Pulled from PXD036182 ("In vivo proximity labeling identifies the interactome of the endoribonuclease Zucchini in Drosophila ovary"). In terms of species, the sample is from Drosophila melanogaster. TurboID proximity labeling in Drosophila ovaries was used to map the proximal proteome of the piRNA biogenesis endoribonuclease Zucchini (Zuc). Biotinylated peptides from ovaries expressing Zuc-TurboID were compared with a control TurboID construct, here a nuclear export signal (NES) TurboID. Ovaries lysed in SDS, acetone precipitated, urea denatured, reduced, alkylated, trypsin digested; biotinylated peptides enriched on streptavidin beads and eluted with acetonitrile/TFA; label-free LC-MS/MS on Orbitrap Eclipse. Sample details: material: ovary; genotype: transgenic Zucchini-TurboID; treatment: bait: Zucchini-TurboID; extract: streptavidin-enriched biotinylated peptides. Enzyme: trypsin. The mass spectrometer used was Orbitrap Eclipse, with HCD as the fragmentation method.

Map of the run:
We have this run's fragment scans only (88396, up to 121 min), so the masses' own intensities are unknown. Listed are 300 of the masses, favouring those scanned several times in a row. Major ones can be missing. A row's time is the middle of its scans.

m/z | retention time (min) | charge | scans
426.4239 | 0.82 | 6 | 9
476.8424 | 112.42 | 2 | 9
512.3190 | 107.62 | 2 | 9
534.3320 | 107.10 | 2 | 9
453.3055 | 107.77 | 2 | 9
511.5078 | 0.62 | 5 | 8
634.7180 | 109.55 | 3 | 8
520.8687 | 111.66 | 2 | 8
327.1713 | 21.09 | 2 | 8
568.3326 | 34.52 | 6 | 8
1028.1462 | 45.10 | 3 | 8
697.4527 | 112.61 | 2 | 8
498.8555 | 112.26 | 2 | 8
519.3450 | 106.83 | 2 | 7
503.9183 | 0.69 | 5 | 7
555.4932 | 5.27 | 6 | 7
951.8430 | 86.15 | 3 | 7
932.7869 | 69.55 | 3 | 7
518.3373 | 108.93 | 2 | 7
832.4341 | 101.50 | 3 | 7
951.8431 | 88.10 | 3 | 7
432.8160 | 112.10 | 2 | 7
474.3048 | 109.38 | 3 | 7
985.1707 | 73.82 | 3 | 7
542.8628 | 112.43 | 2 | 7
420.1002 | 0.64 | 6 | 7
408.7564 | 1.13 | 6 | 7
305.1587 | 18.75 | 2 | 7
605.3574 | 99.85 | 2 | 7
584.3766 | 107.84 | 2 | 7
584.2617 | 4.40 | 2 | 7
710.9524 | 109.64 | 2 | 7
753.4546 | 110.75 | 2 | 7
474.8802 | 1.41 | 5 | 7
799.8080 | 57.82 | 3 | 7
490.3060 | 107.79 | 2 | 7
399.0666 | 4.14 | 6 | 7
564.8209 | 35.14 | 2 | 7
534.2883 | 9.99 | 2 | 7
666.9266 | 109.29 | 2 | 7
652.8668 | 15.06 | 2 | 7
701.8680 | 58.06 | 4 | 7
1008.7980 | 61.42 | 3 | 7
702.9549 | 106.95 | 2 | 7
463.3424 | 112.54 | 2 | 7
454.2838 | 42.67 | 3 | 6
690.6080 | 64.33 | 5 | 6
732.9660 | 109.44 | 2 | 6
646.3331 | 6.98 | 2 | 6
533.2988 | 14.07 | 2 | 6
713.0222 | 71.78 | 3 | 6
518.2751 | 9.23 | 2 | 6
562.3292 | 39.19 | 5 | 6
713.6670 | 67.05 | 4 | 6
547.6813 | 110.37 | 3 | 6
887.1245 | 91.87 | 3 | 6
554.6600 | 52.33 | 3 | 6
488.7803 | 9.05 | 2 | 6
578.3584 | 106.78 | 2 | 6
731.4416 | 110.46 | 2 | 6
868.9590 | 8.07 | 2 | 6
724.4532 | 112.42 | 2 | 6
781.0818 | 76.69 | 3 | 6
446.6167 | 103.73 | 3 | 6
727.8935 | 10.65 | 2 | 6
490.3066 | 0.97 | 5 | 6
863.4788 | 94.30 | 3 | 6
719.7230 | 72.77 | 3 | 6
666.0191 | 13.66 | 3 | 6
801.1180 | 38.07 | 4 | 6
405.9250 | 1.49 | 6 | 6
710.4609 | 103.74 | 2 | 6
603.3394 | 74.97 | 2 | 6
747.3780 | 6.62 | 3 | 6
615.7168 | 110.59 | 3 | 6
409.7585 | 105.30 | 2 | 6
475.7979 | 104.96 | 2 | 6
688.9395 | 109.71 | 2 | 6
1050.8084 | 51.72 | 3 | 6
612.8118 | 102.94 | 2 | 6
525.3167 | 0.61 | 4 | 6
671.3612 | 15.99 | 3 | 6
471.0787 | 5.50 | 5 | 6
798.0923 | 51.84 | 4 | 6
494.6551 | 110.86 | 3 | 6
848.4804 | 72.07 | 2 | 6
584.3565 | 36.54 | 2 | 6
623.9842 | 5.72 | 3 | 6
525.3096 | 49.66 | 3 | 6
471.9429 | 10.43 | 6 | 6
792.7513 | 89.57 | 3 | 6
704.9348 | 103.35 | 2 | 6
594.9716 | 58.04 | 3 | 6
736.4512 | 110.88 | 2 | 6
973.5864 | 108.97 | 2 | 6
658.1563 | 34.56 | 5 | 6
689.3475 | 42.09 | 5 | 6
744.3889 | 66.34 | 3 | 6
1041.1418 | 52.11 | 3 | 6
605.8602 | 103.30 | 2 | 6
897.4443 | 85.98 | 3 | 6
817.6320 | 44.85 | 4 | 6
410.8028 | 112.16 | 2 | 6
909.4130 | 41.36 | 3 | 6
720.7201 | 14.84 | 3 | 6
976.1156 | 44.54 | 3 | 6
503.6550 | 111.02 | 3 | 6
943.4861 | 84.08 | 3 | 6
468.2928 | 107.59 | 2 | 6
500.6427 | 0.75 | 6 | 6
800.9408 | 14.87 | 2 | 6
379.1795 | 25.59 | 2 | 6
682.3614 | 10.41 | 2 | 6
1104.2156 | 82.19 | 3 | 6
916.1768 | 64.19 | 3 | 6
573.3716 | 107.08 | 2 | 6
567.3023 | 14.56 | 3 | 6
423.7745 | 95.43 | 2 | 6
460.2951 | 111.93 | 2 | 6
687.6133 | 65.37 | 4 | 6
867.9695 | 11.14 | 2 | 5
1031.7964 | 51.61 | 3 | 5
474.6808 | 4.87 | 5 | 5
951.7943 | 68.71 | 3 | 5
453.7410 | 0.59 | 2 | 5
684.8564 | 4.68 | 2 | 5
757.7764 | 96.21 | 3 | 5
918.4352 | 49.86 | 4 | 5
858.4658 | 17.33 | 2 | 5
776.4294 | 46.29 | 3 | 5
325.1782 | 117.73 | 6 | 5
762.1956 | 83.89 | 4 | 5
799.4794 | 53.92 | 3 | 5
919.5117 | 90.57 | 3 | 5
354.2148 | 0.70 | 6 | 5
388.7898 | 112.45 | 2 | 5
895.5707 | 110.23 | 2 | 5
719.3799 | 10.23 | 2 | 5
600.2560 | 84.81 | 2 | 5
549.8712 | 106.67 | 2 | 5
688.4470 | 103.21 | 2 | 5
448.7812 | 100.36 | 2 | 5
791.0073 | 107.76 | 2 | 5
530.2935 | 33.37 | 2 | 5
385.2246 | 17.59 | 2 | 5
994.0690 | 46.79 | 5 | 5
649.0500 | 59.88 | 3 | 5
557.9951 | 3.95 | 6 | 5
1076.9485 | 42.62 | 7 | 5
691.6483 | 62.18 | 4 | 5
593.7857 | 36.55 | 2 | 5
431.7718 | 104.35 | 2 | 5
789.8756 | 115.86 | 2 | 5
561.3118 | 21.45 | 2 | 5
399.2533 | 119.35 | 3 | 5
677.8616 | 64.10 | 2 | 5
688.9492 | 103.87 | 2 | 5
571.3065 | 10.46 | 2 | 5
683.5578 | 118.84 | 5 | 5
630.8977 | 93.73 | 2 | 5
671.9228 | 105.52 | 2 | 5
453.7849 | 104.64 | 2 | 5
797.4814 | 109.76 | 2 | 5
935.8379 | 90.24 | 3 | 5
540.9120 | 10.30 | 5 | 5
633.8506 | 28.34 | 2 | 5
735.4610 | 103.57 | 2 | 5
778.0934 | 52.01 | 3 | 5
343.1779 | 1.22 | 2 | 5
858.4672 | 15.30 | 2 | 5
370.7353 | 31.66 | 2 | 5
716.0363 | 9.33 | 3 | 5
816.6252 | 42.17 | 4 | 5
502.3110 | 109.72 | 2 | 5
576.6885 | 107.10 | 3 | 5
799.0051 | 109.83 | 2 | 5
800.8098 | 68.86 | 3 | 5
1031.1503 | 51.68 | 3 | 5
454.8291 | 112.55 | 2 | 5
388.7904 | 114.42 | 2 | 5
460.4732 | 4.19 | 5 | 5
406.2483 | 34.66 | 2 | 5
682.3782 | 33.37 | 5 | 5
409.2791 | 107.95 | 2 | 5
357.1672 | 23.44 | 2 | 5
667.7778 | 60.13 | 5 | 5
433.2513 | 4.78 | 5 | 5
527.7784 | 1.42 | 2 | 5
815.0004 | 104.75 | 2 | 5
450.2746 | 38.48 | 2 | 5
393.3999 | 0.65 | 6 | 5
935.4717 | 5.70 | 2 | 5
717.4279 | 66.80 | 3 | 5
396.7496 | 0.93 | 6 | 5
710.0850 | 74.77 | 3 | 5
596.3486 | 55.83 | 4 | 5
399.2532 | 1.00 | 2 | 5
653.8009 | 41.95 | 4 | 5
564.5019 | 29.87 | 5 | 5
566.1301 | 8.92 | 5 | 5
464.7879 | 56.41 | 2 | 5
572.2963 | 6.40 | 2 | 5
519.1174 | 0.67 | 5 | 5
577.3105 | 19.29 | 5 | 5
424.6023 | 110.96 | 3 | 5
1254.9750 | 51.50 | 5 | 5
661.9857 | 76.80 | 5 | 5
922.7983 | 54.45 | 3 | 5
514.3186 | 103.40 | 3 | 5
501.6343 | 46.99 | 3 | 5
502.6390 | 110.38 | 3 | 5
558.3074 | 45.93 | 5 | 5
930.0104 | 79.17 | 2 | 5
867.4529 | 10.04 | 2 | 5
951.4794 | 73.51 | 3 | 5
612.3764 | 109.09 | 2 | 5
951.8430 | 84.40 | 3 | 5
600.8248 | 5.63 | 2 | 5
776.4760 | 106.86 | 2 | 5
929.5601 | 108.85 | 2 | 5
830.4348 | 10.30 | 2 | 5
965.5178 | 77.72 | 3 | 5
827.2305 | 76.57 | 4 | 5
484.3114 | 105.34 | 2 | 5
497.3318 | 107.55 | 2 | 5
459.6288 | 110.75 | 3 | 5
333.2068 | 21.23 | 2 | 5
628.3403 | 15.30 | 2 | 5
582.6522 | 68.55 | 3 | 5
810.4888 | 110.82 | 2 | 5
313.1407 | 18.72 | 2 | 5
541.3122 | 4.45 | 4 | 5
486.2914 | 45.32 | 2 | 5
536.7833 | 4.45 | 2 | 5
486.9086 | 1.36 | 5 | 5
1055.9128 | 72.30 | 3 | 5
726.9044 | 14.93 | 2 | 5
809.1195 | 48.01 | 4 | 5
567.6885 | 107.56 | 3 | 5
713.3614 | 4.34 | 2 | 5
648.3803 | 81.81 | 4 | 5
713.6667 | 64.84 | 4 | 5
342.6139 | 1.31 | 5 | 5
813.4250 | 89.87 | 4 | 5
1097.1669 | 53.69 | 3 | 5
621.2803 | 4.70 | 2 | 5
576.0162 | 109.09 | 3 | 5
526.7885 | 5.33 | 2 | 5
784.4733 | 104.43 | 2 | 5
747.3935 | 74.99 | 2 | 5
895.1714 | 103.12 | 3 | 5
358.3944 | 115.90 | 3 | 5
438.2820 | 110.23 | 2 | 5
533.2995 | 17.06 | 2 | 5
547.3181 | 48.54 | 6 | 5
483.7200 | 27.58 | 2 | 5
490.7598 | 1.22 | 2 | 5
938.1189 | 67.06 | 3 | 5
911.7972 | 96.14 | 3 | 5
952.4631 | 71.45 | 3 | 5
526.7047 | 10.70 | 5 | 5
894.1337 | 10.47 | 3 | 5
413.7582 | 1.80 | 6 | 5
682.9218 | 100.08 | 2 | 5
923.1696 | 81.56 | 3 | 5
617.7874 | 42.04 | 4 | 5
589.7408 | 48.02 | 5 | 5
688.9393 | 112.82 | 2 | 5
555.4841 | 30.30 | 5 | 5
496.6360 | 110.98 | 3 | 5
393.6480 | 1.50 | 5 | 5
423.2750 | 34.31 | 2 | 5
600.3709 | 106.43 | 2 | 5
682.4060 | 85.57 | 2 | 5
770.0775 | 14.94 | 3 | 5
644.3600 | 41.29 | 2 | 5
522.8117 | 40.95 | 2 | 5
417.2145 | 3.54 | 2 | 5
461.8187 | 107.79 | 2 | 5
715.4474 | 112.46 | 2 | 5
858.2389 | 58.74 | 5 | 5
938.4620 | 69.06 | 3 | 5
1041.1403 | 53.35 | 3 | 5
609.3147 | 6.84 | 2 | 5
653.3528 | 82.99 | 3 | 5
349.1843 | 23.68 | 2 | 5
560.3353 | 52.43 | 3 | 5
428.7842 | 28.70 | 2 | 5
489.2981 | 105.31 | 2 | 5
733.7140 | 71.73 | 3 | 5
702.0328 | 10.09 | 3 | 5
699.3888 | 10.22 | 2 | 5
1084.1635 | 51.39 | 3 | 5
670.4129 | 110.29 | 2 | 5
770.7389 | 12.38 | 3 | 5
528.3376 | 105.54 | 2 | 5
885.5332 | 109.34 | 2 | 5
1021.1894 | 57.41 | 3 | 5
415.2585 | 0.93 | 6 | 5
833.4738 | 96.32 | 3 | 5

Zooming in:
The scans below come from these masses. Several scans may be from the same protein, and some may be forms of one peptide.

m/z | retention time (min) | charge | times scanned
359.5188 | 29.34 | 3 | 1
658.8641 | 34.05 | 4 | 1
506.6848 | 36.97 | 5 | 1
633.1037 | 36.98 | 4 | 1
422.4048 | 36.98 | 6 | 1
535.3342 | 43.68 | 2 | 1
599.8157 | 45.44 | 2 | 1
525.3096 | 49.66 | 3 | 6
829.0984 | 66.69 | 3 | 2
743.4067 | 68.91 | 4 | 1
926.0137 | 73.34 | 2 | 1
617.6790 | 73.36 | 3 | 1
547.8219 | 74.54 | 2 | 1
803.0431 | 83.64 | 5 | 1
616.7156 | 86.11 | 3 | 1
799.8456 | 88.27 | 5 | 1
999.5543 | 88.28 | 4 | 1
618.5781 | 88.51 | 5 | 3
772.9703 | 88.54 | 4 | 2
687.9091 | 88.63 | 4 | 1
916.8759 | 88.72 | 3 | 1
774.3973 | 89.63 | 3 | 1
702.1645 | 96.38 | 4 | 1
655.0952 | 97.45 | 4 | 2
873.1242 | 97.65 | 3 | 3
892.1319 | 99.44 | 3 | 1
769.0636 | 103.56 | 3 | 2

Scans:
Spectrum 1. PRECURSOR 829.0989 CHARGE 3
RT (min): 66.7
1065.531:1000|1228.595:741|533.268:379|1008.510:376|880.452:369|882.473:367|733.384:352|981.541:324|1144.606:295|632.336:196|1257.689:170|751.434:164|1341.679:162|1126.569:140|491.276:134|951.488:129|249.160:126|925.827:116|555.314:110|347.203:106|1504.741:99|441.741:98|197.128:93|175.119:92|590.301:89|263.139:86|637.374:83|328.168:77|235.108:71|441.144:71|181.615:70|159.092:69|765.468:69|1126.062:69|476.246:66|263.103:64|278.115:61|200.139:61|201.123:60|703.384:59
Explained peaks: {"175.119": "y1", "197.128": "int PV", "201.123": "int TV", "263.139": "int VY", "278.115": "int YGG", "328.168": "int PVM", "347.203": "y3", "441.741": "b8++", "476.246": "y4", "491.276": "b9++", "533.268": "y5", "555.314": "b5", "590.301": "int PVMVY", "632.336": "y6", "637.374": "int PLPVMV", "703.384": "int PVMVYI", "733.384": "y7", "751.434": "b7", "880.452": "y8", "882.473": "b8", "951.488": "y9", "981.541": "b9", "1008.510": "y10", "1065.531": "y11", "1144.606": "b10", "1228.595": "y12", "1257.689": "b11", "1341.679": "y13", "1504.741": "y14"}
Putative IDs:
- SEKPLPVMVYIYGGAFTVGEATR	99%
Protein: carboxylesterase (alpha-Est5, A0A0B4K6V8)

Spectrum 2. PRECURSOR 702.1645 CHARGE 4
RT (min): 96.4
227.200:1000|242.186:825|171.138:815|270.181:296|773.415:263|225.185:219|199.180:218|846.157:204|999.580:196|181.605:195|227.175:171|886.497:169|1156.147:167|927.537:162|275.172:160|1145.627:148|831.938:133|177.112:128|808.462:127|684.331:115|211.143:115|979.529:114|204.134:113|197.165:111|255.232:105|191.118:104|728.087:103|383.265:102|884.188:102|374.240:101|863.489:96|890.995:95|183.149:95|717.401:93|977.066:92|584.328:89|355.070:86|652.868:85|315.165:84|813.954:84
Explained peaks: {"204.134": "y2", "242.186": "a2", "270.181": "b2", "275.172": "y3", "374.240": "y4", "383.265": "b3", "773.415": "y8", "808.462": "y22+++", "813.954": "y15++", "846.157": "y23+++", "863.489": "y16++", "886.497": "y9", "927.537": "y17++", "977.066": "y18++", "999.580": "y10"}
Putative IDs:
- [Carbamidomethyl]-VLLLEEVVKVIQEEKLLANVDVAGK	60%
Protein: (S)-3-amino-2-methylpropionate transaminase (Gabat, Q8MYV0), if the peptide is right

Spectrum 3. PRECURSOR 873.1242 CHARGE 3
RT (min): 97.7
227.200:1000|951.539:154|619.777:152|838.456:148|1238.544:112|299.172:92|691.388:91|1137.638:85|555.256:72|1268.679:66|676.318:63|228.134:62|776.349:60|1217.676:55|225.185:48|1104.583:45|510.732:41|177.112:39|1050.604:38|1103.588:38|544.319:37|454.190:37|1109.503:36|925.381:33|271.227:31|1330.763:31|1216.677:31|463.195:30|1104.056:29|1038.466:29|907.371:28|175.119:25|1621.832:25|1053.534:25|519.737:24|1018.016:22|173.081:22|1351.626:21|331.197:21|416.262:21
Explained peaks: {"228.134": "b2", "299.172": "b3", "331.197": "y3", "1103.588": "y10", "1104.583": "y10 M+1", "1216.677": "y11"}
Putative IDs:
- INALTAAAEAAC[Carbamidomethyl]MILSVDETIKSPK	60%
Protein: T-complex protein 1 subunit eta (CCT7, Q9VHL2), if the peptide is right

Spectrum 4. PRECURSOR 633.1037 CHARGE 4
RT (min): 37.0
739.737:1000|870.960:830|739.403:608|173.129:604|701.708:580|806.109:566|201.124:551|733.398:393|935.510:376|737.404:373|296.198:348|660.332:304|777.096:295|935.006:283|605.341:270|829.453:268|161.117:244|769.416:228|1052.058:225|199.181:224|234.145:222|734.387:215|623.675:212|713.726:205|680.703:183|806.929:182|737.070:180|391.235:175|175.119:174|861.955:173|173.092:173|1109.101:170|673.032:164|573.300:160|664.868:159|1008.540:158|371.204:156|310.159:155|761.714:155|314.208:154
Explained peaks: {"173.129": "a2", "201.124": "b2", "234.145": "y2", "296.198": "b3-H2O", "314.208": "b3", "371.204": "y3", "573.300": "y5", "623.675": "y18+++", "660.332": "y6", "664.868": "y13++", "701.708": "y20+++", "733.398": "y14++", "739.403": "y21+++", "739.737": "y21+++ M+1", "777.096": "y22+++", "806.109": "y23+++", "806.929": "y15++", "861.955": "y17-H2O++", "870.960": "y17++", "935.006": "y18++", "935.510": "y18++ M+1", "1008.540": "y19++", "1052.058": "y20++"}
Putative IDs:
- LSILSFKGAFHGRTLGALSTTHSK	99%
Protein: (S)-3-amino-2-methylpropionate transaminase (Gabat, Q8MYV0)

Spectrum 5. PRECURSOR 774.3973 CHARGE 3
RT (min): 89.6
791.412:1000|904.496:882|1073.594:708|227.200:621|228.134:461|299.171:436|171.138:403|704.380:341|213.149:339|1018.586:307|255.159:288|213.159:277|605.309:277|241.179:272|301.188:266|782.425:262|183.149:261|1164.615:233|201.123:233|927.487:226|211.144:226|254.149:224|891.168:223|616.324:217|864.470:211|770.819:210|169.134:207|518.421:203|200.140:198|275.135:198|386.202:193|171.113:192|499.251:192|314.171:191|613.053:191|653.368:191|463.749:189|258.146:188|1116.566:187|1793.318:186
Explained peaks: {"200.140": "a2", "228.134": "b2", "299.171": "b3", "605.309": "y5", "704.380": "y6", "791.412": "y7", "904.496": "y8", "1164.615": "y10"}
Putative IDs:
- INALTAAAEAAC[Carbamidomethyl]M[Oxidation]ILSVDETIK	90%
Protein: T-complex protein 1 subunit eta (CCT7, Q9VHL2)

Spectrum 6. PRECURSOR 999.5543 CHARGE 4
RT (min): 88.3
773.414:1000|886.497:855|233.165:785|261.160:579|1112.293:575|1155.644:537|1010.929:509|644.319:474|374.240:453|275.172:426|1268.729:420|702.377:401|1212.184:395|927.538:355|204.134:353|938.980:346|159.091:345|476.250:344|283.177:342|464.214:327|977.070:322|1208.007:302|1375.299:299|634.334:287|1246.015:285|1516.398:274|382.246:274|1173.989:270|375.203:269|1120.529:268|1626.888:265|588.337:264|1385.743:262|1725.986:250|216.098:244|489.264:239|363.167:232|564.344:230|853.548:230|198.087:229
Explained peaks: {"159.091": "W immonium", "198.087": "int NT-H2O", "204.134": "y2", "216.098": "int NT", "233.165": "a2", "261.160": "b2", "275.172": "y3", "283.177": "int PGK", "363.167": "int FNT", "374.240": "y4", "375.203": "b3", "382.246": "int PGKV", "476.250": "b4", "489.264": "y5", "564.344": "y11++", "588.337": "y6", "644.319": "b5-H2O", "702.377": "y7", "773.414": "y8", "886.497": "y9", "927.538": "y17++", "977.070": "y18++", "1010.929": "y28+++", "1155.644": "y21++", "1173.989": "y32+++", "1212.184": "y22++", "1268.729": "y23++", "1626.888": "y15", "1725.986": "y16"}
Putative IDs:
- IFNTWMGDPGKVLLLEEVVKVIQEEKLLANVDVAGK	99%
Protein: (S)-3-amino-2-methylpropionate transaminase (Gabat, Q8MYV0)

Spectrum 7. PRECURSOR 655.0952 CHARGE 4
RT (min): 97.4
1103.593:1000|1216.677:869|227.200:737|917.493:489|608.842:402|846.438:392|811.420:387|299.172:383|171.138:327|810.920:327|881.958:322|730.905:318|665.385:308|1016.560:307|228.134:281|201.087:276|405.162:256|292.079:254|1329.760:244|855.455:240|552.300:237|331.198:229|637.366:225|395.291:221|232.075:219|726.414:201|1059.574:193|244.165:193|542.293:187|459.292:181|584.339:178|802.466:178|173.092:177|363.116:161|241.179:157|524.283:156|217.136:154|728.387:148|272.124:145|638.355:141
Explained peaks: {"173.092": "int TA", "201.087": "int AE", "228.134": "b2", "232.075": "int AC[Carbamidomethyl]", "244.165": "y2", "272.124": "int AAE", "292.079": "int C[Carbamidomethyl]M", "299.172": "b3", "331.198": "y3", "363.116": "int AC[Carbamidomethyl]M", "405.162": "int C[Carbamidomethyl]MI", "459.292": "y4", "552.300": "y10++", "584.339": "b6", "608.842": "y11++", "637.366": "b7-H2O", "638.355": "b7-NH3", "665.385": "y12++", "726.414": "b8", "730.905": "y13++", "802.466": "y7", "810.920": "y14++", "811.420": "y14++ M+1", "846.438": "y15++", "855.455": "b9", "881.958": "y16++", "917.493": "y8", "1016.560": "y9", "1103.593": "y10", "1216.677": "y11", "1329.760": "y12"}
Putative IDs:
- INALTAAAEAAC[Carbamidomethyl]MILSVDETIKSPK	99%
Protein: T-complex protein 1 subunit eta (CCT7, Q9VHL2)

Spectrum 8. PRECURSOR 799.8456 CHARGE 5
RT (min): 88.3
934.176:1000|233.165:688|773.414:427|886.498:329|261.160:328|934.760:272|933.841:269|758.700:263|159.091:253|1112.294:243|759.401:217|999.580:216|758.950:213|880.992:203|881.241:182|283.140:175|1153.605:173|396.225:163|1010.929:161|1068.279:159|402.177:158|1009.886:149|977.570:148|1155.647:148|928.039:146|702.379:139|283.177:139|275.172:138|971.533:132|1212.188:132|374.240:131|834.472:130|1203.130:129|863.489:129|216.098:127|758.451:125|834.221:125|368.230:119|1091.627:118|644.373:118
Same neutral mass as scan 6, in a different charge state and at about the same time. Recurring here: scan 6's y3, y4, y7, y8, y9, y21++, y22++ and y28+++.
Explained peaks: {"159.091": "W immonium", "233.165": "a2", "261.160": "b2", "275.172": "y3", "283.177": "int PGK", "374.240": "y4", "402.177": "int NTW", "702.379": "y7", "773.414": "y8", "863.489": "y16++", "886.498": "y9", "999.580": "y10", "1010.929": "y28+++", "1068.279": "y30+++", "1155.647": "y21++", "1212.188": "y22++"}
Putative IDs:
- IFNTWMGDPGKVLLLEEVVKVIQEEKLLANVDVAGK	90%
Protein: (S)-3-amino-2-methylpropionate transaminase (Gabat, Q8MYV0)
Probably co-isolated: APNLPLGKVC[Carbamidomethyl]LQSLWRLFNNLDTASPLR (4+), giving b3 283.140, b4 396.225, y6 644.373, y7 759.401

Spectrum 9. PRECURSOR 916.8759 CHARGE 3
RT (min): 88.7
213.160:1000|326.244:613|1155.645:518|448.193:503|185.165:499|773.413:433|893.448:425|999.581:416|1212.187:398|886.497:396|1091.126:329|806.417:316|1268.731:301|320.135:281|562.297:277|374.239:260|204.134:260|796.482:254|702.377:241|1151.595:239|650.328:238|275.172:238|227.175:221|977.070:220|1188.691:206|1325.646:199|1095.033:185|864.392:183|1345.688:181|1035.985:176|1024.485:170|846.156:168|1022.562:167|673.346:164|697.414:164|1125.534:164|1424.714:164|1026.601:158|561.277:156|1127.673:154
Relative to scan 6, this peptide measures about 1246.58 Da lighter. The peaks in common include scan 6's y4, y7, y8, y9, y18++, y21++, y22++ and y23++.
Explained peaks: {"185.165": "a2", "204.134": "y2", "213.160": "b2", "227.175": "int LL", "275.172": "y3", "326.244": "b3", "374.239": "y4", "697.414": "b6", "702.377": "y7", "773.413": "y8", "796.482": "b7", "846.156": "y23+++", "886.497": "y9", "977.070": "y18++", "999.581": "y10", "1026.601": "y19++", "1091.126": "y20++", "1127.673": "y11", "1155.645": "y21++", "1212.187": "y22++", "1268.731": "y23++"}
Putative IDs:
- VLLLEEVVKVIQEEKLLANVDVAGK	99%
Protein: (S)-3-amino-2-methylpropionate transaminase (Gabat, Q8MYV0)

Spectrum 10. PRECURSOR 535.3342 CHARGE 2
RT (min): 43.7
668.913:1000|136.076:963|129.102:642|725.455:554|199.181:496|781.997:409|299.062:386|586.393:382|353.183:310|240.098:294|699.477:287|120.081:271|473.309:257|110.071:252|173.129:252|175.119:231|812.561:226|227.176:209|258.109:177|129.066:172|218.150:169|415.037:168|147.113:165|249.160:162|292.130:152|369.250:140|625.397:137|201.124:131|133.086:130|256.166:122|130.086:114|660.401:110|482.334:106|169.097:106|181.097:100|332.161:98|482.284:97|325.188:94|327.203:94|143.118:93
Explained peaks: {"129.102": "y1-H2O", "130.086": "y1-NH3", "147.113": "y1", "201.124": "y2-NH3", "218.150": "y2", "240.098": "b2-H2O", "256.166": "int IAA", "258.109": "b2", "327.203": "int AAIA", "353.183": "b3-H2O", "369.250": "int LIAA", "473.309": "y5", "586.393": "y6", "699.477": "y7", "812.561": "y8"}
Putative IDs:
- EQLLIAAIAK	99%
Protein: T-complex protein 1 subunit eta (CCT7, Q9VHL2)

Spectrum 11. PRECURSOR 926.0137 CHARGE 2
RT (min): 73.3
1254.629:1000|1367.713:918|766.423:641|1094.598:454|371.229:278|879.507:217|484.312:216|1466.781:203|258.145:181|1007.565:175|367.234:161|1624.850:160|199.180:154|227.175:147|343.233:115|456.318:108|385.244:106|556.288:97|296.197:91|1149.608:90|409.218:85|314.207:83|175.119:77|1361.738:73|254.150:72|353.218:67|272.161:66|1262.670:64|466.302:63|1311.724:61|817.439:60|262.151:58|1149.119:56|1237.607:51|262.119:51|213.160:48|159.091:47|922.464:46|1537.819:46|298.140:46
Explained peaks: {"175.119": "y1", "199.180": "a2", "213.160": "int VI", "227.175": "b2", "254.150": "int LSA-H2O", "258.145": "int SAV", "262.151": "y2", "272.161": "int LSA", "296.197": "b3-H2O", "314.207": "b3", "367.234": "b4-H2O", "371.229": "int LSAV", "385.244": "b4", "409.218": "y3", "456.318": "a5", "466.302": "b5-H2O", "484.312": "b5", "556.288": "y4", "766.423": "y6", "879.507": "y7", "1007.565": "y8", "1094.598": "y9", "1237.607": "y10-NH3", "1254.629": "y10", "1367.713": "y11", "1466.781": "y12", "1537.819": "y13", "1624.850": "y14"}
Putative IDs:
- ILSAVIC[Carbamidomethyl]SQLPLFFSR	99%
Protein: Nuclear pore complex protein Nup133 (Nup133, Q9VCW3)

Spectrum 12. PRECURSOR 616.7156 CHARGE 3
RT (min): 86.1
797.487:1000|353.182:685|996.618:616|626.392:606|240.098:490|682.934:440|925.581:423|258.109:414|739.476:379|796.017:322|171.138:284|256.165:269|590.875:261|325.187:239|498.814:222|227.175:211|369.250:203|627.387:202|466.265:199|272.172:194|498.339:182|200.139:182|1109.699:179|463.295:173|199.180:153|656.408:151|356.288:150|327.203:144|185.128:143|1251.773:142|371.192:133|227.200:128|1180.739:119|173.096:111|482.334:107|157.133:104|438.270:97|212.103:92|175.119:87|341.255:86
Against scan 10, this peptide measures about 778.47 Da heavier. Shared peaks include that scan's b2. Shifted by that mass: that scan's y1 to 925.581 (y8 here), y2 to 996.618 (y9 here), y5 to 1251.773 (y12 here).
Explained peaks: {"157.133": "int IA-CO", "175.119": "y1", "185.128": "int IA", "199.180": "int LL-CO", "200.139": "int AK", "227.175": "int LL", "240.098": "b2-H2O", "256.165": "int IAA", "258.109": "b2", "272.172": "y2", "327.203": "int AAIA", "353.182": "b3-H2O", "369.250": "int LIAA", "371.192": "b3", "463.295": "y8++", "466.265": "b4-H2O", "498.339": "y4", "498.814": "y9++", "590.875": "y11++", "626.392": "y12++", "627.387": "y5", "682.934": "y13++", "739.476": "y14++", "796.017": "y15++", "797.487": "y7", "925.581": "y8", "996.618": "y9", "1109.699": "y10", "1180.739": "y11", "1251.773": "y12"}
Putative IDs:
- EQLLIAAIAKGLEIIPR	99%
Protein: T-complex protein 1 subunit eta (CCT7, Q9VHL2)

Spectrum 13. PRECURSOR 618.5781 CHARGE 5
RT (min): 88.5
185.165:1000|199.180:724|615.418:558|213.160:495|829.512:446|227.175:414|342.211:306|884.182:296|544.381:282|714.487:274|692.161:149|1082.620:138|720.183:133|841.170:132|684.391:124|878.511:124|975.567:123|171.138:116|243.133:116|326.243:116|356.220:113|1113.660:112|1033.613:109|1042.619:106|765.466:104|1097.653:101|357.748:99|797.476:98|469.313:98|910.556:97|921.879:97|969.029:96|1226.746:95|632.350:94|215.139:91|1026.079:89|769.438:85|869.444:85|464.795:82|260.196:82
Compared with scan 9, this peptide measures about 340.25 Da heavier. Shared peaks include scan 9's b2 and b3. Moved by the same mass: scan 9's y2 to 544.381 (y5 here), y3 to 615.418 (y6 here), y4 to 714.487 (y7 here), y7 to 1042.619 (y10 here), y8 to 1113.660 (y11 here).
Explained peaks: {"185.165": "a2", "199.180": "int LL-CO", "213.160": "b2", "215.139": "int LE-CO", "227.175": "int LL", "243.133": "int LE", "260.196": "y2", "326.243": "b3", "356.220": "int LLE", "357.748": "y7++", "464.795": "y9++", "469.313": "int KVIQ", "544.381": "y5", "615.418": "y6", "714.487": "y7", "829.512": "y8", "841.170": "y23+++", "884.182": "y24+++", "921.879": "y25+++", "975.567": "y18-NH3++", "1033.613": "y19++", "1042.619": "y10", "1097.653": "y20++", "1113.660": "y11", "1226.746": "y12"}
Putative IDs:
- VLLLEEVVKVIQEEKLLANVDVAGKVLK	99%
Protein: (S)-3-amino-2-methylpropionate transaminase (Gabat, Q8MYV0)

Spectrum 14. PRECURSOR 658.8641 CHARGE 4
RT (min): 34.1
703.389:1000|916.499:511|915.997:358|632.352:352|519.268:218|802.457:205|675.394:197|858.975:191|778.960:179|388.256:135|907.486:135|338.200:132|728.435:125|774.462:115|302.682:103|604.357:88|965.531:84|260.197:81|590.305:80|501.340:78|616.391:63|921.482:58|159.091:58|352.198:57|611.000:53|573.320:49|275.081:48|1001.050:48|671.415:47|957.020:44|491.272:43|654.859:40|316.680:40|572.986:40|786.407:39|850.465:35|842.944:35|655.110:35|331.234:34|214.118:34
Explained peaks: {"214.118": "int VN", "260.197": "y2", "275.081": "int NC[Carbamidomethyl]", "316.680": "b6++", "331.234": "y3", "352.198": "b7++", "388.256": "y4", "491.272": "a5", "501.340": "y5", "519.268": "b5", "572.986": "y15+++", "573.320": "y15+++ M+1", "604.357": "a6", "611.000": "y16+++", "632.352": "b6", "671.415": "y12++", "675.394": "a7", "703.389": "b7", "728.435": "y13++", "774.462": "a8", "778.960": "y14++", "802.457": "b8", "850.465": "y15-NH3++", "858.975": "y15++", "907.486": "y16-NH3++", "915.997": "y16++", "916.499": "b9", "957.020": "y17-NH3++", "965.531": "y17++", "1001.050": "y18++"}
Putative IDs:
- GRGTFLAVNC[Carbamidomethyl]TNTKVRDQIIGALK	99%
Protein: (S)-3-amino-2-methylpropionate transaminase (Gabat, Q8MYV0)

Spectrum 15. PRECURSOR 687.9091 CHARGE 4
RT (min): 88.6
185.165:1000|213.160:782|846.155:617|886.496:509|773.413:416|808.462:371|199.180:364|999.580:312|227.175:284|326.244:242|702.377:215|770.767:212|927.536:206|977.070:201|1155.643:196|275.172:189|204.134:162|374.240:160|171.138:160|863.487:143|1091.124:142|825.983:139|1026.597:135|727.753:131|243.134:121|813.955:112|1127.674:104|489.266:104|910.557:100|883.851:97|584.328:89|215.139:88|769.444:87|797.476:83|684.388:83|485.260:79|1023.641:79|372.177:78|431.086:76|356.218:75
Same neutral mass as scan 9, at another charge and at about the same time. Recurring here: that scan's y9, y10, y11, y18++, y19++, y20++, y21++ and y23+++.
Explained peaks: {"185.165": "a2", "199.180": "int LL-CO", "204.134": "y2", "213.160": "b2", "215.139": "int LE-CO", "227.175": "int LL", "243.134": "int LE", "275.172": "y3", "326.244": "b3", "356.218": "int LLE", "372.177": "int LEE", "374.240": "y4", "485.260": "int LLEE", "489.266": "y5", "702.377": "y7", "727.753": "y20+++", "770.767": "y21+++", "773.413": "y8", "808.462": "y22+++", "813.955": "y15++", "846.155": "y23+++", "863.487": "y16++", "883.851": "y24+++", "886.496": "y9", "927.536": "y17++", "977.070": "y18++", "999.580": "y10", "1023.641": "b9", "1026.597": "y19++", "1091.124": "y20++", "1127.674": "y11", "1155.643": "y21++"}
Putative IDs:
- VLLLEEVVKVIQEEKLLANVDVAGK	99%
Protein: (S)-3-amino-2-methylpropionate transaminase (Gabat, Q8MYV0)

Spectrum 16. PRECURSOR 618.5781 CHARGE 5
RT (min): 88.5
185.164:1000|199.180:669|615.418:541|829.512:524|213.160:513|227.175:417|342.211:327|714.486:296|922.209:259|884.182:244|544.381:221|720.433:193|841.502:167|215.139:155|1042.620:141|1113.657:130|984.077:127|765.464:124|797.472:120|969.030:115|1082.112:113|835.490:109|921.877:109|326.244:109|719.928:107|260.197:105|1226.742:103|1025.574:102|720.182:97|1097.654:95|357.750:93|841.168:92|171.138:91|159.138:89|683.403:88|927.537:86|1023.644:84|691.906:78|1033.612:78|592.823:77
Same precursor as scan 13 and at about the same time. The peaks in common include scan 13's y10, y11, y12, y19++, y20++, y23+++, y24+++ and y25+++.
Explained peaks: {"185.164": "a2", "199.180": "int LL-CO", "213.160": "b2", "227.175": "int LL", "260.197": "y2", "326.244": "b3", "357.750": "y7++", "544.381": "y5", "615.418": "y6", "714.486": "y7", "829.512": "y8", "841.168": "y23+++", "841.502": "y23+++ M+1", "884.182": "y24+++", "921.877": "y25+++", "922.209": "y25+++ M+1", "927.537": "y17++", "984.077": "y18++", "1023.644": "b9", "1033.612": "y19++", "1042.620": "y10", "1097.654": "y20++", "1113.657": "y11", "1226.742": "y12"}
Putative IDs:
- VLLLEEVVKVIQEEKLLANVDVAGKVLK	99%
Protein: (S)-3-amino-2-methylpropionate transaminase (Gabat, Q8MYV0)

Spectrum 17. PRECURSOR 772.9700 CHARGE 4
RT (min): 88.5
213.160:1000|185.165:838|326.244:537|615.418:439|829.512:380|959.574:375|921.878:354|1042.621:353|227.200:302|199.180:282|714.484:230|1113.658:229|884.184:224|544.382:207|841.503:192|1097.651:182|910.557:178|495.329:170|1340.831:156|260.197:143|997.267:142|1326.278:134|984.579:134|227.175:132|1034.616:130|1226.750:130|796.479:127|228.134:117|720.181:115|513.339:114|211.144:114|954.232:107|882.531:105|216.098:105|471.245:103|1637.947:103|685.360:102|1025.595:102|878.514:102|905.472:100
Same neutral mass as scan 13, at another charge and at about the same time. Shared peaks include that scan's y7, y8, y10, y11, y12, y20++, y24+++ and y25+++.
Explained peaks: {"185.165": "a2", "199.180": "int LL-CO", "213.160": "b2", "227.175": "int LL", "228.134": "int VAG", "260.197": "y2", "326.244": "b3", "471.245": "int LEEV", "544.382": "y5", "615.418": "y6", "714.484": "y7", "796.479": "b7", "829.512": "y8", "884.184": "y24+++", "921.878": "y25+++", "959.574": "y26+++", "997.267": "y27+++", "1025.595": "y10-NH3", "1042.621": "y10", "1097.651": "y20++", "1113.658": "y11", "1226.750": "y12"}
Putative IDs:
- VLLLEEVVKVIQEEKLLANVDVAGKVLK	99%
Protein: (S)-3-amino-2-methylpropionate transaminase (Gabat, Q8MYV0)

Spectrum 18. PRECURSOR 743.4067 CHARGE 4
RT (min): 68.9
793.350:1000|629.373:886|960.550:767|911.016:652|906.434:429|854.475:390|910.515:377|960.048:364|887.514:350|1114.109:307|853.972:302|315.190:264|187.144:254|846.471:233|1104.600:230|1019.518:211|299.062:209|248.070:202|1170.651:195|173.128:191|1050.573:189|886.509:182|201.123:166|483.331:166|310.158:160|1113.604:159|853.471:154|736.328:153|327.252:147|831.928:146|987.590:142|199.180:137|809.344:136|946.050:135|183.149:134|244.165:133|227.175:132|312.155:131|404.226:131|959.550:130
Explained peaks: {"187.144": "a2", "736.328": "y7", "793.350": "y8", "846.471": "b8", "906.434": "y9", "959.550": "b9", "1019.518": "y10"}
Putative IDs:
- TIKPATSFLGGFGKKFASILIGMNTGADK	60%
Protein: Nuclear pore complex protein Nup133 (Nup133, Q9VCW3), if the peptide is right

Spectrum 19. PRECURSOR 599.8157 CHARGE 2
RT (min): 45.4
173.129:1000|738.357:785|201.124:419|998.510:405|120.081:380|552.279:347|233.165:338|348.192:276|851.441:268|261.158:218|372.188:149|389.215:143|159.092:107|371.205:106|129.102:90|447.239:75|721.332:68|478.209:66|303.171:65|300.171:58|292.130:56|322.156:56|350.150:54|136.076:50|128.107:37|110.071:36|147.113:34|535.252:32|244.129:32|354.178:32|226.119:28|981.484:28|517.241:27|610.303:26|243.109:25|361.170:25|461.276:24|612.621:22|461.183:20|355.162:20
Explained peaks: {"120.081": "F immonium", "129.102": "y1-H2O", "136.076": "Y immonium", "147.113": "y1", "159.092": "W immonium", "173.129": "a2", "201.124": "b2", "243.109": "int QN", "244.129": "y2-NH3", "261.158": "y2", "292.130": "int YQ", "300.171": "int IW", "322.156": "int WY-CO", "348.192": "b3", "350.150": "int WY", "361.170": "y5-NH3++", "371.205": "y3-H2O", "372.188": "y3-NH3", "389.215": "y3", "447.239": "int FIW", "461.276": "b4", "478.209": "int WYQ", "535.252": "y4-NH3", "552.279": "y4", "610.303": "int FIWY", "721.332": "y5-NH3", "738.357": "y5", "851.441": "y6", "981.484": "y7-NH3", "998.510": "y7"}
Putative IDs:
- SIFIWYQNK	99%
Protein: (S)-3-amino-2-methylpropionate transaminase (Gabat, Q8MYV0)

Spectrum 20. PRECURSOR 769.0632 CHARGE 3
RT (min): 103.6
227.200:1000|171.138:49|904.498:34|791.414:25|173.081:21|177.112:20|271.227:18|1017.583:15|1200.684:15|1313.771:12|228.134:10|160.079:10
Compared with scan 5, this peptide measures about 16.00 Da lighter. Recurring here: that scan's b2, y7 and y8.
Explained peaks: {"228.134": "b2", "791.414": "y7", "904.498": "y8", "1017.583": "y9"}
Putative IDs:
- INALTAAAEAAC[Carbamidomethyl]MILSVDETIK	60%
Protein: T-complex protein 1 subunit eta (CCT7, Q9VHL2), if the peptide is right

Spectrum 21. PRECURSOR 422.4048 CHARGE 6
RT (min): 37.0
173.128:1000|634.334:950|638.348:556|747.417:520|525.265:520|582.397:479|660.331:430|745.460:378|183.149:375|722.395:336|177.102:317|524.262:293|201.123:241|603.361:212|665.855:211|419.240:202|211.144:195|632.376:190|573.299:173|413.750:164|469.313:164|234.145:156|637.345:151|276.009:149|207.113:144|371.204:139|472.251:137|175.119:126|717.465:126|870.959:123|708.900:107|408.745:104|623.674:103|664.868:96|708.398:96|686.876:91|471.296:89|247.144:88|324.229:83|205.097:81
Same neutral mass as scan 4, at another charge and at about the same time. Shared peaks include that scan's b2, y2, y3, y5, y6, y13++, y17++ and y18+++.
Explained peaks: {"173.128": "a2", "177.102": "y3-H2O++", "201.123": "b2", "234.145": "y2", "371.204": "y3", "472.251": "y4", "573.299": "y5", "623.674": "y18+++", "660.331": "y6", "664.868": "y13++", "870.959": "y17++"}
Putative IDs:
- LSILSFKGAFHGRTLGALSTTHSK	90%
Protein: (S)-3-amino-2-methylpropionate transaminase (Gabat, Q8MYV0)

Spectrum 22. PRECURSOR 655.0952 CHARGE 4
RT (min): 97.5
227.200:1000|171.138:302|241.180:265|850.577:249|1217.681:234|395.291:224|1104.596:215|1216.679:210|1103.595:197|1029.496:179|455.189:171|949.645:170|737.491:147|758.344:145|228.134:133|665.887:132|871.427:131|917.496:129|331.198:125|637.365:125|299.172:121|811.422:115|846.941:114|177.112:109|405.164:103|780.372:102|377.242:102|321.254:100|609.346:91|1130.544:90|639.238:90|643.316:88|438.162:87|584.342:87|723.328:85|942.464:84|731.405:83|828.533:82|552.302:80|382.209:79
The same precursor as scan 7 and at about the same time. Shared peaks include scan 7's b2, b3, b6, y3, y8, y10, y10++ and y11.
Explained peaks: {"228.134": "b2", "299.172": "b3", "331.198": "y3", "552.302": "y10++", "584.342": "b6", "637.365": "b7-H2O", "917.496": "y8", "1103.595": "y10", "1104.596": "y10 M+1", "1216.679": "y11", "1217.681": "y11 M+1"}
Putative IDs:
- INALTAAAEAAC[Carbamidomethyl]MILSVDETIKSPK	90%
Protein: T-complex protein 1 subunit eta (CCT7, Q9VHL2)

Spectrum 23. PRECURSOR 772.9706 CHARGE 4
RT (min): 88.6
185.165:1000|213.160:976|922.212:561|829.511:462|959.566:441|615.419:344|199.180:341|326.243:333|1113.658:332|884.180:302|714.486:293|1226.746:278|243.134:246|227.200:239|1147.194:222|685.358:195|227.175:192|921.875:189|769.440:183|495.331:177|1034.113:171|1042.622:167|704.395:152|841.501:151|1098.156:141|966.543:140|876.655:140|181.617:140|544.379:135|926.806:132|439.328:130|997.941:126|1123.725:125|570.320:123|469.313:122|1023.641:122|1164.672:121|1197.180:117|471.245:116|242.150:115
The same neutral mass as scan 13, at another charge and at about the same time. Recurring here: that scan's y6, y7, y8, y10, y11, y12, y24+++ and y25+++.
Explained peaks: {"185.165": "a2", "199.180": "int LL-CO", "213.160": "b2", "227.175": "int LL", "242.150": "int IQ", "243.134": "int LE", "326.243": "b3", "439.328": "b4", "469.313": "int KVIQ", "471.245": "int LEEV", "544.379": "y5", "615.419": "y6", "714.486": "y7", "829.511": "y8", "884.180": "y24+++", "921.875": "y25+++", "922.212": "y25+++ M+1", "959.566": "y26+++", "1023.641": "b9", "1042.622": "y10", "1113.658": "y11", "1147.194": "y21++", "1226.746": "y12"}
Putative IDs:
- VLLLEEVVKVIQEEKLLANVDVAGKVLK	90%
Protein: (S)-3-amino-2-methylpropionate transaminase (Gabat, Q8MYV0)

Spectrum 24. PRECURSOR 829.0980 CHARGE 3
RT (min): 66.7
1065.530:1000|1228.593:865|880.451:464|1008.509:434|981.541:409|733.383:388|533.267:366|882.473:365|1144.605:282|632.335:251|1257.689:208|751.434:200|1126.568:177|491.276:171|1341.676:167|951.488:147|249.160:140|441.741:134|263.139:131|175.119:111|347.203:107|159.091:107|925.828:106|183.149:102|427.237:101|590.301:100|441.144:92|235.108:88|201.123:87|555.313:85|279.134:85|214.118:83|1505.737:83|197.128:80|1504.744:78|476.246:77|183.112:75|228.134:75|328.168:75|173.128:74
The same precursor as scan 1 and at about the same time. Recurring here: that scan's y7, y8, y9, y10, y11, y12, y13 and y14.
Explained peaks: {"173.128": "int TV-CO", "175.119": "y1", "183.112": "int TV-H2O", "197.128": "int PV", "201.123": "int TV", "263.139": "int VY", "328.168": "int PVM", "347.203": "y3", "427.237": "int PVMV", "441.741": "b8++", "476.246": "y4", "491.276": "b9++", "533.267": "y5", "555.313": "b5", "590.301": "int PVMVY", "632.335": "y6", "733.383": "y7", "751.434": "b7", "880.451": "y8", "882.473": "b8", "951.488": "y9", "981.541": "b9", "1008.509": "y10", "1065.530": "y11", "1144.605": "b10", "1228.593": "y12", "1257.689": "b11", "1341.676": "y13", "1504.744": "y14", "1505.737": "y14 M+1"}
Putative IDs:
- SEKPLPVMVYIYGGAFTVGEATR	99%
Protein: carboxylesterase (alpha-Est5, A0A0B4K6V8)

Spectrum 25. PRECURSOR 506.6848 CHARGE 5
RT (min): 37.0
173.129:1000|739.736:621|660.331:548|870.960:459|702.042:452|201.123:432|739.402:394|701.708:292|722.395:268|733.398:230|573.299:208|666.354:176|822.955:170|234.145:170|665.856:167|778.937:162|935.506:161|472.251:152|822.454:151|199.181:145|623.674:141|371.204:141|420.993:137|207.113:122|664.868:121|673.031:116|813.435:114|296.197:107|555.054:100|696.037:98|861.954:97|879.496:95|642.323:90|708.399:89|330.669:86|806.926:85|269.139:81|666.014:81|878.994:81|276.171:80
The same neutral mass as scan 4, in a different charge state and at about the same time. The peaks in common include that scan's y6, y13++, y14++, y15++, y17++, y18+++, y20+++ and y21+++.
Explained peaks: {"173.129": "a2", "201.123": "b2", "234.145": "y2", "276.171": "int FK", "296.197": "b3-H2O", "330.669": "y6++", "371.204": "y3", "472.251": "y4", "573.299": "y5", "623.674": "y18+++", "642.323": "y6-H2O", "660.331": "y6", "664.868": "y13++", "701.708": "y20+++", "702.042": "y20+++ M+1", "733.398": "y14++", "739.402": "y21+++", "739.736": "y21+++ M+1", "806.926": "y15++", "861.954": "y17-H2O++", "870.960": "y17++", "878.994": "b17++", "879.496": "b17++ M+1"}
Putative IDs:
- LSILSFKGAFHGRTLGALSTTHSK	99%
Protein: (S)-3-amino-2-methylpropionate transaminase (Gabat, Q8MYV0)

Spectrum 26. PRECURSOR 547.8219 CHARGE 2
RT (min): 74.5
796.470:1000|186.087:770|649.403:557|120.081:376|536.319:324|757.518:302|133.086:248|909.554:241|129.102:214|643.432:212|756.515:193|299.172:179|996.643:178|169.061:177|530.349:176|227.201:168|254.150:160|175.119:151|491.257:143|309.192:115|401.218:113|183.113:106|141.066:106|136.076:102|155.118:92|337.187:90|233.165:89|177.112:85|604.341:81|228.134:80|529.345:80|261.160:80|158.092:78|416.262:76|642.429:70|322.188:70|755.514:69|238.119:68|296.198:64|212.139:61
Explained peaks: -
Putative IDs: unknown

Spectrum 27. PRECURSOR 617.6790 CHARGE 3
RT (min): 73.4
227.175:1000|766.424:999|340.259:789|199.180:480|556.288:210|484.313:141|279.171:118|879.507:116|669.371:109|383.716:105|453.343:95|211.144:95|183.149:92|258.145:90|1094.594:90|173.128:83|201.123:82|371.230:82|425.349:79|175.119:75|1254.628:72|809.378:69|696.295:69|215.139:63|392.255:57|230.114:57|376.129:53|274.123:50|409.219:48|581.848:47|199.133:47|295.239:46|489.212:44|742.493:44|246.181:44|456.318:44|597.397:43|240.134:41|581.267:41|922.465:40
The same neutral mass as scan 11, in a different charge state and at about the same time. Recurring here: that scan's b5, y1, y3, y4, y6, y7, y9 and y10.
Explained peaks: {"173.128": "int LS-CO", "175.119": "y1", "183.149": "int LP-CO", "199.180": "a2", "201.123": "int LS", "211.144": "int LP", "227.175": "b2", "240.134": "int SAV-H2O", "258.145": "int SAV", "274.123": "int IC[Carbamidomethyl]", "371.230": "int LSAV", "376.129": "int C[Carbamidomethyl]SQ", "383.716": "y6++", "409.219": "y3", "456.318": "a5", "484.313": "b5", "489.212": "int IC[Carbamidomethyl]SQ", "556.288": "y4", "597.397": "b6", "669.371": "y5", "766.424": "y6", "879.507": "y7", "1094.594": "y9", "1254.628": "y10"}
Putative IDs:
- ILSAVIC[Carbamidomethyl]SQLPLFFSR	99%
Protein: Nuclear pore complex protein Nup133 (Nup133, Q9VCW3)

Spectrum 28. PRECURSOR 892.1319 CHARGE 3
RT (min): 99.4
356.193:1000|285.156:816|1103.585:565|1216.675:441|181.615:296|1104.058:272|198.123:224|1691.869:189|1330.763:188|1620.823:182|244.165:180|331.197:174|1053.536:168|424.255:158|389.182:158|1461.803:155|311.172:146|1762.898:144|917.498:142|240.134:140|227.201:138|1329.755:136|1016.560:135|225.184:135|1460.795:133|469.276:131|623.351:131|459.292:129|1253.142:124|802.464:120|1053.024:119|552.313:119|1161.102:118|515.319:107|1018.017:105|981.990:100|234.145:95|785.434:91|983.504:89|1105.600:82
Compared with scan 7, this peptide measures about 57.02 Da heavier. The peaks in common include scan 7's y3, y4, y7, y8, y9, y10, y11 and y12. Shifted by that mass: scan 7's b2 to 285.156, b3 to 356.193.
Explained peaks: {"244.165": "y2", "285.156": "b2", "331.197": "y3", "356.193": "b3", "459.292": "y4", "469.276": "b4", "552.313": "b5-H2O", "623.351": "b6-H2O", "785.434": "y7-NH3", "802.464": "y7", "917.498": "y8", "981.990": "y18++", "983.504": "b10", "1016.560": "y9", "1053.024": "y20++", "1103.585": "y10", "1216.675": "y11", "1329.755": "y12", "1330.763": "y12 M+1", "1460.795": "y13", "1461.803": "y13 M+1", "1620.823": "y14", "1691.869": "y15", "1762.898": "y16"}
Putative IDs:
- [Carbamidomethyl]-INALTAAAEAAC[Carbamidomethyl]MILSVDETIKSPK	75%
Protein: T-complex protein 1 subunit eta (CCT7, Q9VHL2), if the peptide is right

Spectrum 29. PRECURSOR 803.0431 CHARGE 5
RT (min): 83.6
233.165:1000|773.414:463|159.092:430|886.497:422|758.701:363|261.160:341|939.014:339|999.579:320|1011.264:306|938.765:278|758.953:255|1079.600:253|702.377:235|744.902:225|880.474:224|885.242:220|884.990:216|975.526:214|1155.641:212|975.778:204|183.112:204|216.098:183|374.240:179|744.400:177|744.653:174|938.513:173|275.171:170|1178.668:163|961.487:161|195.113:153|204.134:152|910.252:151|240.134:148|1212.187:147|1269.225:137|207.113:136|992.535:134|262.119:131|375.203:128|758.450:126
Relative to scan 8, the neutral mass is about 15.99 Da heavier. The peaks in common include scan 8's y3, y4, y7, y8, y9, y10, y21++ and y22++.
Explained peaks: {"159.092": "W immonium", "204.134": "y2", "216.098": "int NT", "233.165": "a2", "261.160": "b2", "262.119": "int FN", "275.171": "y3", "374.240": "y4", "375.203": "b3", "702.377": "y7", "773.414": "y8", "886.497": "y9", "999.579": "y10", "1155.641": "y21++", "1212.187": "y22++"}
Putative IDs:
- IFNTWM[Oxidation]GDPGKVLLLEEVVKVIQEEKLLANVDVAGK	90%
Protein: (S)-3-amino-2-methylpropionate transaminase (Gabat, Q8MYV0)

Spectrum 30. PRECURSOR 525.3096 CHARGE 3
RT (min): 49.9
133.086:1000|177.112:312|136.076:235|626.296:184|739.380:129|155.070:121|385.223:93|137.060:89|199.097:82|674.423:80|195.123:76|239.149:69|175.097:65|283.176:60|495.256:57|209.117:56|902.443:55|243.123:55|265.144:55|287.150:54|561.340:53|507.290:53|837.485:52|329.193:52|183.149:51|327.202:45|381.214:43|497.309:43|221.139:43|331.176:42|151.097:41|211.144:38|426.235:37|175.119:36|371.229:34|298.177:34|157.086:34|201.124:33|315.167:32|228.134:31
Explained peaks: {"175.119": "y1", "329.193": "b3", "507.290": "b9++", "561.340": "y5", "674.423": "y6"}
Putative IDs:
- RTALTNSRLSLSVR	70%
Protein: Nuclear pore complex protein Nup133 (Nup133, Q9VCW3), if the peptide is right

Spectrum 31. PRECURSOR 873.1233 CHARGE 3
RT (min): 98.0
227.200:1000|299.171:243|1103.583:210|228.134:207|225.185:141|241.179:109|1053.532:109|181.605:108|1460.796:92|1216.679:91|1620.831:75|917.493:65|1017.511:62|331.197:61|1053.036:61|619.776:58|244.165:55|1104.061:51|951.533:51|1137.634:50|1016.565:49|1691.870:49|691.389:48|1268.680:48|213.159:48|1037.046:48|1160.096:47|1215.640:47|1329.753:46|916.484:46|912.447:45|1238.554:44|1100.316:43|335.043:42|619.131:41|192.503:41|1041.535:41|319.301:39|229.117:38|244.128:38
Same neutral mass as scan 7, in a different charge state. Shared peaks include that scan's b3, y2, y3, y8, y9, y10, y11 and y12.
Explained peaks: {"228.134": "b2", "244.128": "int TAA", "244.165": "y2", "299.171": "b3", "331.197": "y3", "917.493": "y8", "1016.565": "y9", "1017.511": "y19++", "1053.036": "y20++", "1053.532": "y20++ M+1", "1103.583": "y10", "1160.096": "y22++", "1216.679": "y11", "1329.753": "y12", "1460.796": "y13", "1620.831": "y14", "1691.870": "y15"}
Putative IDs:
- INALTAAAEAAC[Carbamidomethyl]MILSVDETIKSPK	99%
Protein: T-complex protein 1 subunit eta (CCT7, Q9VHL2)

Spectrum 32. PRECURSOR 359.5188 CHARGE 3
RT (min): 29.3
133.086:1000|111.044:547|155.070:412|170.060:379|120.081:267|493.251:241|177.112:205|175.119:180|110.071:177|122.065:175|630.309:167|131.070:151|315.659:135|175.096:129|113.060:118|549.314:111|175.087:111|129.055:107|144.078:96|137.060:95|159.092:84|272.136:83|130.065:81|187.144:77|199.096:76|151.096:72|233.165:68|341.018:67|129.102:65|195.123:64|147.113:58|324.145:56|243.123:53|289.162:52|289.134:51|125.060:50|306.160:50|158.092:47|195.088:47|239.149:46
Explained peaks: {"110.071": "H immonium", "120.081": "F immonium", "158.092": "y1-NH3", "159.092": "W immonium", "175.119": "y1", "233.165": "a2", "272.136": "y2-NH3", "289.162": "y2", "315.659": "y5++", "493.251": "y4", "630.309": "y5"}
Putative IDs:
- IFWHGFNR	99%
Protein: carboxylesterase (alpha-Est5, A0A0B4K6V8)

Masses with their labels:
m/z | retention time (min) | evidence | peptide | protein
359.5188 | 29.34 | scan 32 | IFWHGFNR | alpha-Est5
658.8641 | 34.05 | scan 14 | GRGTFLAVNC[Carbamidomethyl]TNTKVRDQIIGALK | Gabat
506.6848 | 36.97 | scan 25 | LSILSFKGAFHGRTLGALSTTHSK | Gabat
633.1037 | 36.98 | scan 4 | LSILSFKGAFHGRTLGALSTTHSK | Gabat
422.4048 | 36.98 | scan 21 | LSILSFKGAFHGRTLGALSTTHSK | Gabat
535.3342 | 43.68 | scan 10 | EQLLIAAIAK | CCT7
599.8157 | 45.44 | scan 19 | SIFIWYQNK | Gabat
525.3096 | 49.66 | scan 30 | RTALTNSRLSLSVR (uncertain) | Nup133, if the peptide is right
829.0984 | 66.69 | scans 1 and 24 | SEKPLPVMVYIYGGAFTVGEATR | alpha-Est5
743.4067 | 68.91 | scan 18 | TIKPATSFLGGFGKKFASILIGMNTGADK (uncertain) | Nup133, if the peptide is right
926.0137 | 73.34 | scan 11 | ILSAVIC[Carbamidomethyl]SQLPLFFSR | Nup133
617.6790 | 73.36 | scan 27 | ILSAVIC[Carbamidomethyl]SQLPLFFSR | Nup133
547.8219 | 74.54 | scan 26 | no label | -
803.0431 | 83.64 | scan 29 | IFNTWM[Oxidation]GDPGKVLLLEEVVKVIQEEKLLANVDVAGK | Gabat
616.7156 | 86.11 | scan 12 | EQLLIAAIAKGLEIIPR | CCT7
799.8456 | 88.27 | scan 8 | IFNTWMGDPGKVLLLEEVVKVIQEEKLLANVDVAGK | Gabat
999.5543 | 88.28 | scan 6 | IFNTWMGDPGKVLLLEEVVKVIQEEKLLANVDVAGK | Gabat
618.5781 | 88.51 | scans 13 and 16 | VLLLEEVVKVIQEEKLLANVDVAGKVLK | Gabat
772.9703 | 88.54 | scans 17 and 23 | VLLLEEVVKVIQEEKLLANVDVAGKVLK | Gabat
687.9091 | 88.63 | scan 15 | VLLLEEVVKVIQEEKLLANVDVAGK | Gabat
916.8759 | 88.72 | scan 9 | VLLLEEVVKVIQEEKLLANVDVAGK | Gabat
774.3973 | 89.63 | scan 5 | INALTAAAEAAC[Carbamidomethyl]M[Oxidation]ILSVDETIK | CCT7
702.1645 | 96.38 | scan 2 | [Carbamidomethyl]-VLLLEEVVKVIQEEKLLANVDVAGK (uncertain) | Gabat, if the peptide is right
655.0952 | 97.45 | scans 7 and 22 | INALTAAAEAAC[Carbamidomethyl]MILSVDETIKSPK | CCT7
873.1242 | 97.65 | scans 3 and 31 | INALTAAAEAAC[Carbamidomethyl]MILSVDETIKSPK | CCT7
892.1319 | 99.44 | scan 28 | [Carbamidomethyl]-INALTAAAEAAC[Carbamidomethyl]MILSVDETIKSPK (uncertain) | CCT7, if the peptide is right
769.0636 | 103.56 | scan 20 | INALTAAAEAAC[Carbamidomethyl]MILSVDETIK (uncertain) | CCT7, if the peptide is right

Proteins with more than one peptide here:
- Scans 1, 24 and 32: 2 peptides of carboxylesterase (alpha-Est5, A0A0B4K6V8). These scans cover residues 101-123 and 399-406 of its 543 residues.
- Scans 4, 6, 8, 9, 13, 14, 15, 16, 17, 19, 21, 23, 25 and 29: 6 peptides of (S)-3-amino-2-methylpropionate transaminase (Gabat, Q8MYV0). These scans cover residues 162-170, 196-219, 365-403 and 422-445 of its 486 residues. Scan 2 may belong here too.
- Scans 5, 7, 10, 12, 22 and 31: 4 peptides of T-complex protein 1 subunit eta (CCT7, Q9VHL2). These scans cover residues 430-446 and 499-523 of its 544 residues. Scans 3, 20 and 28 may belong here too.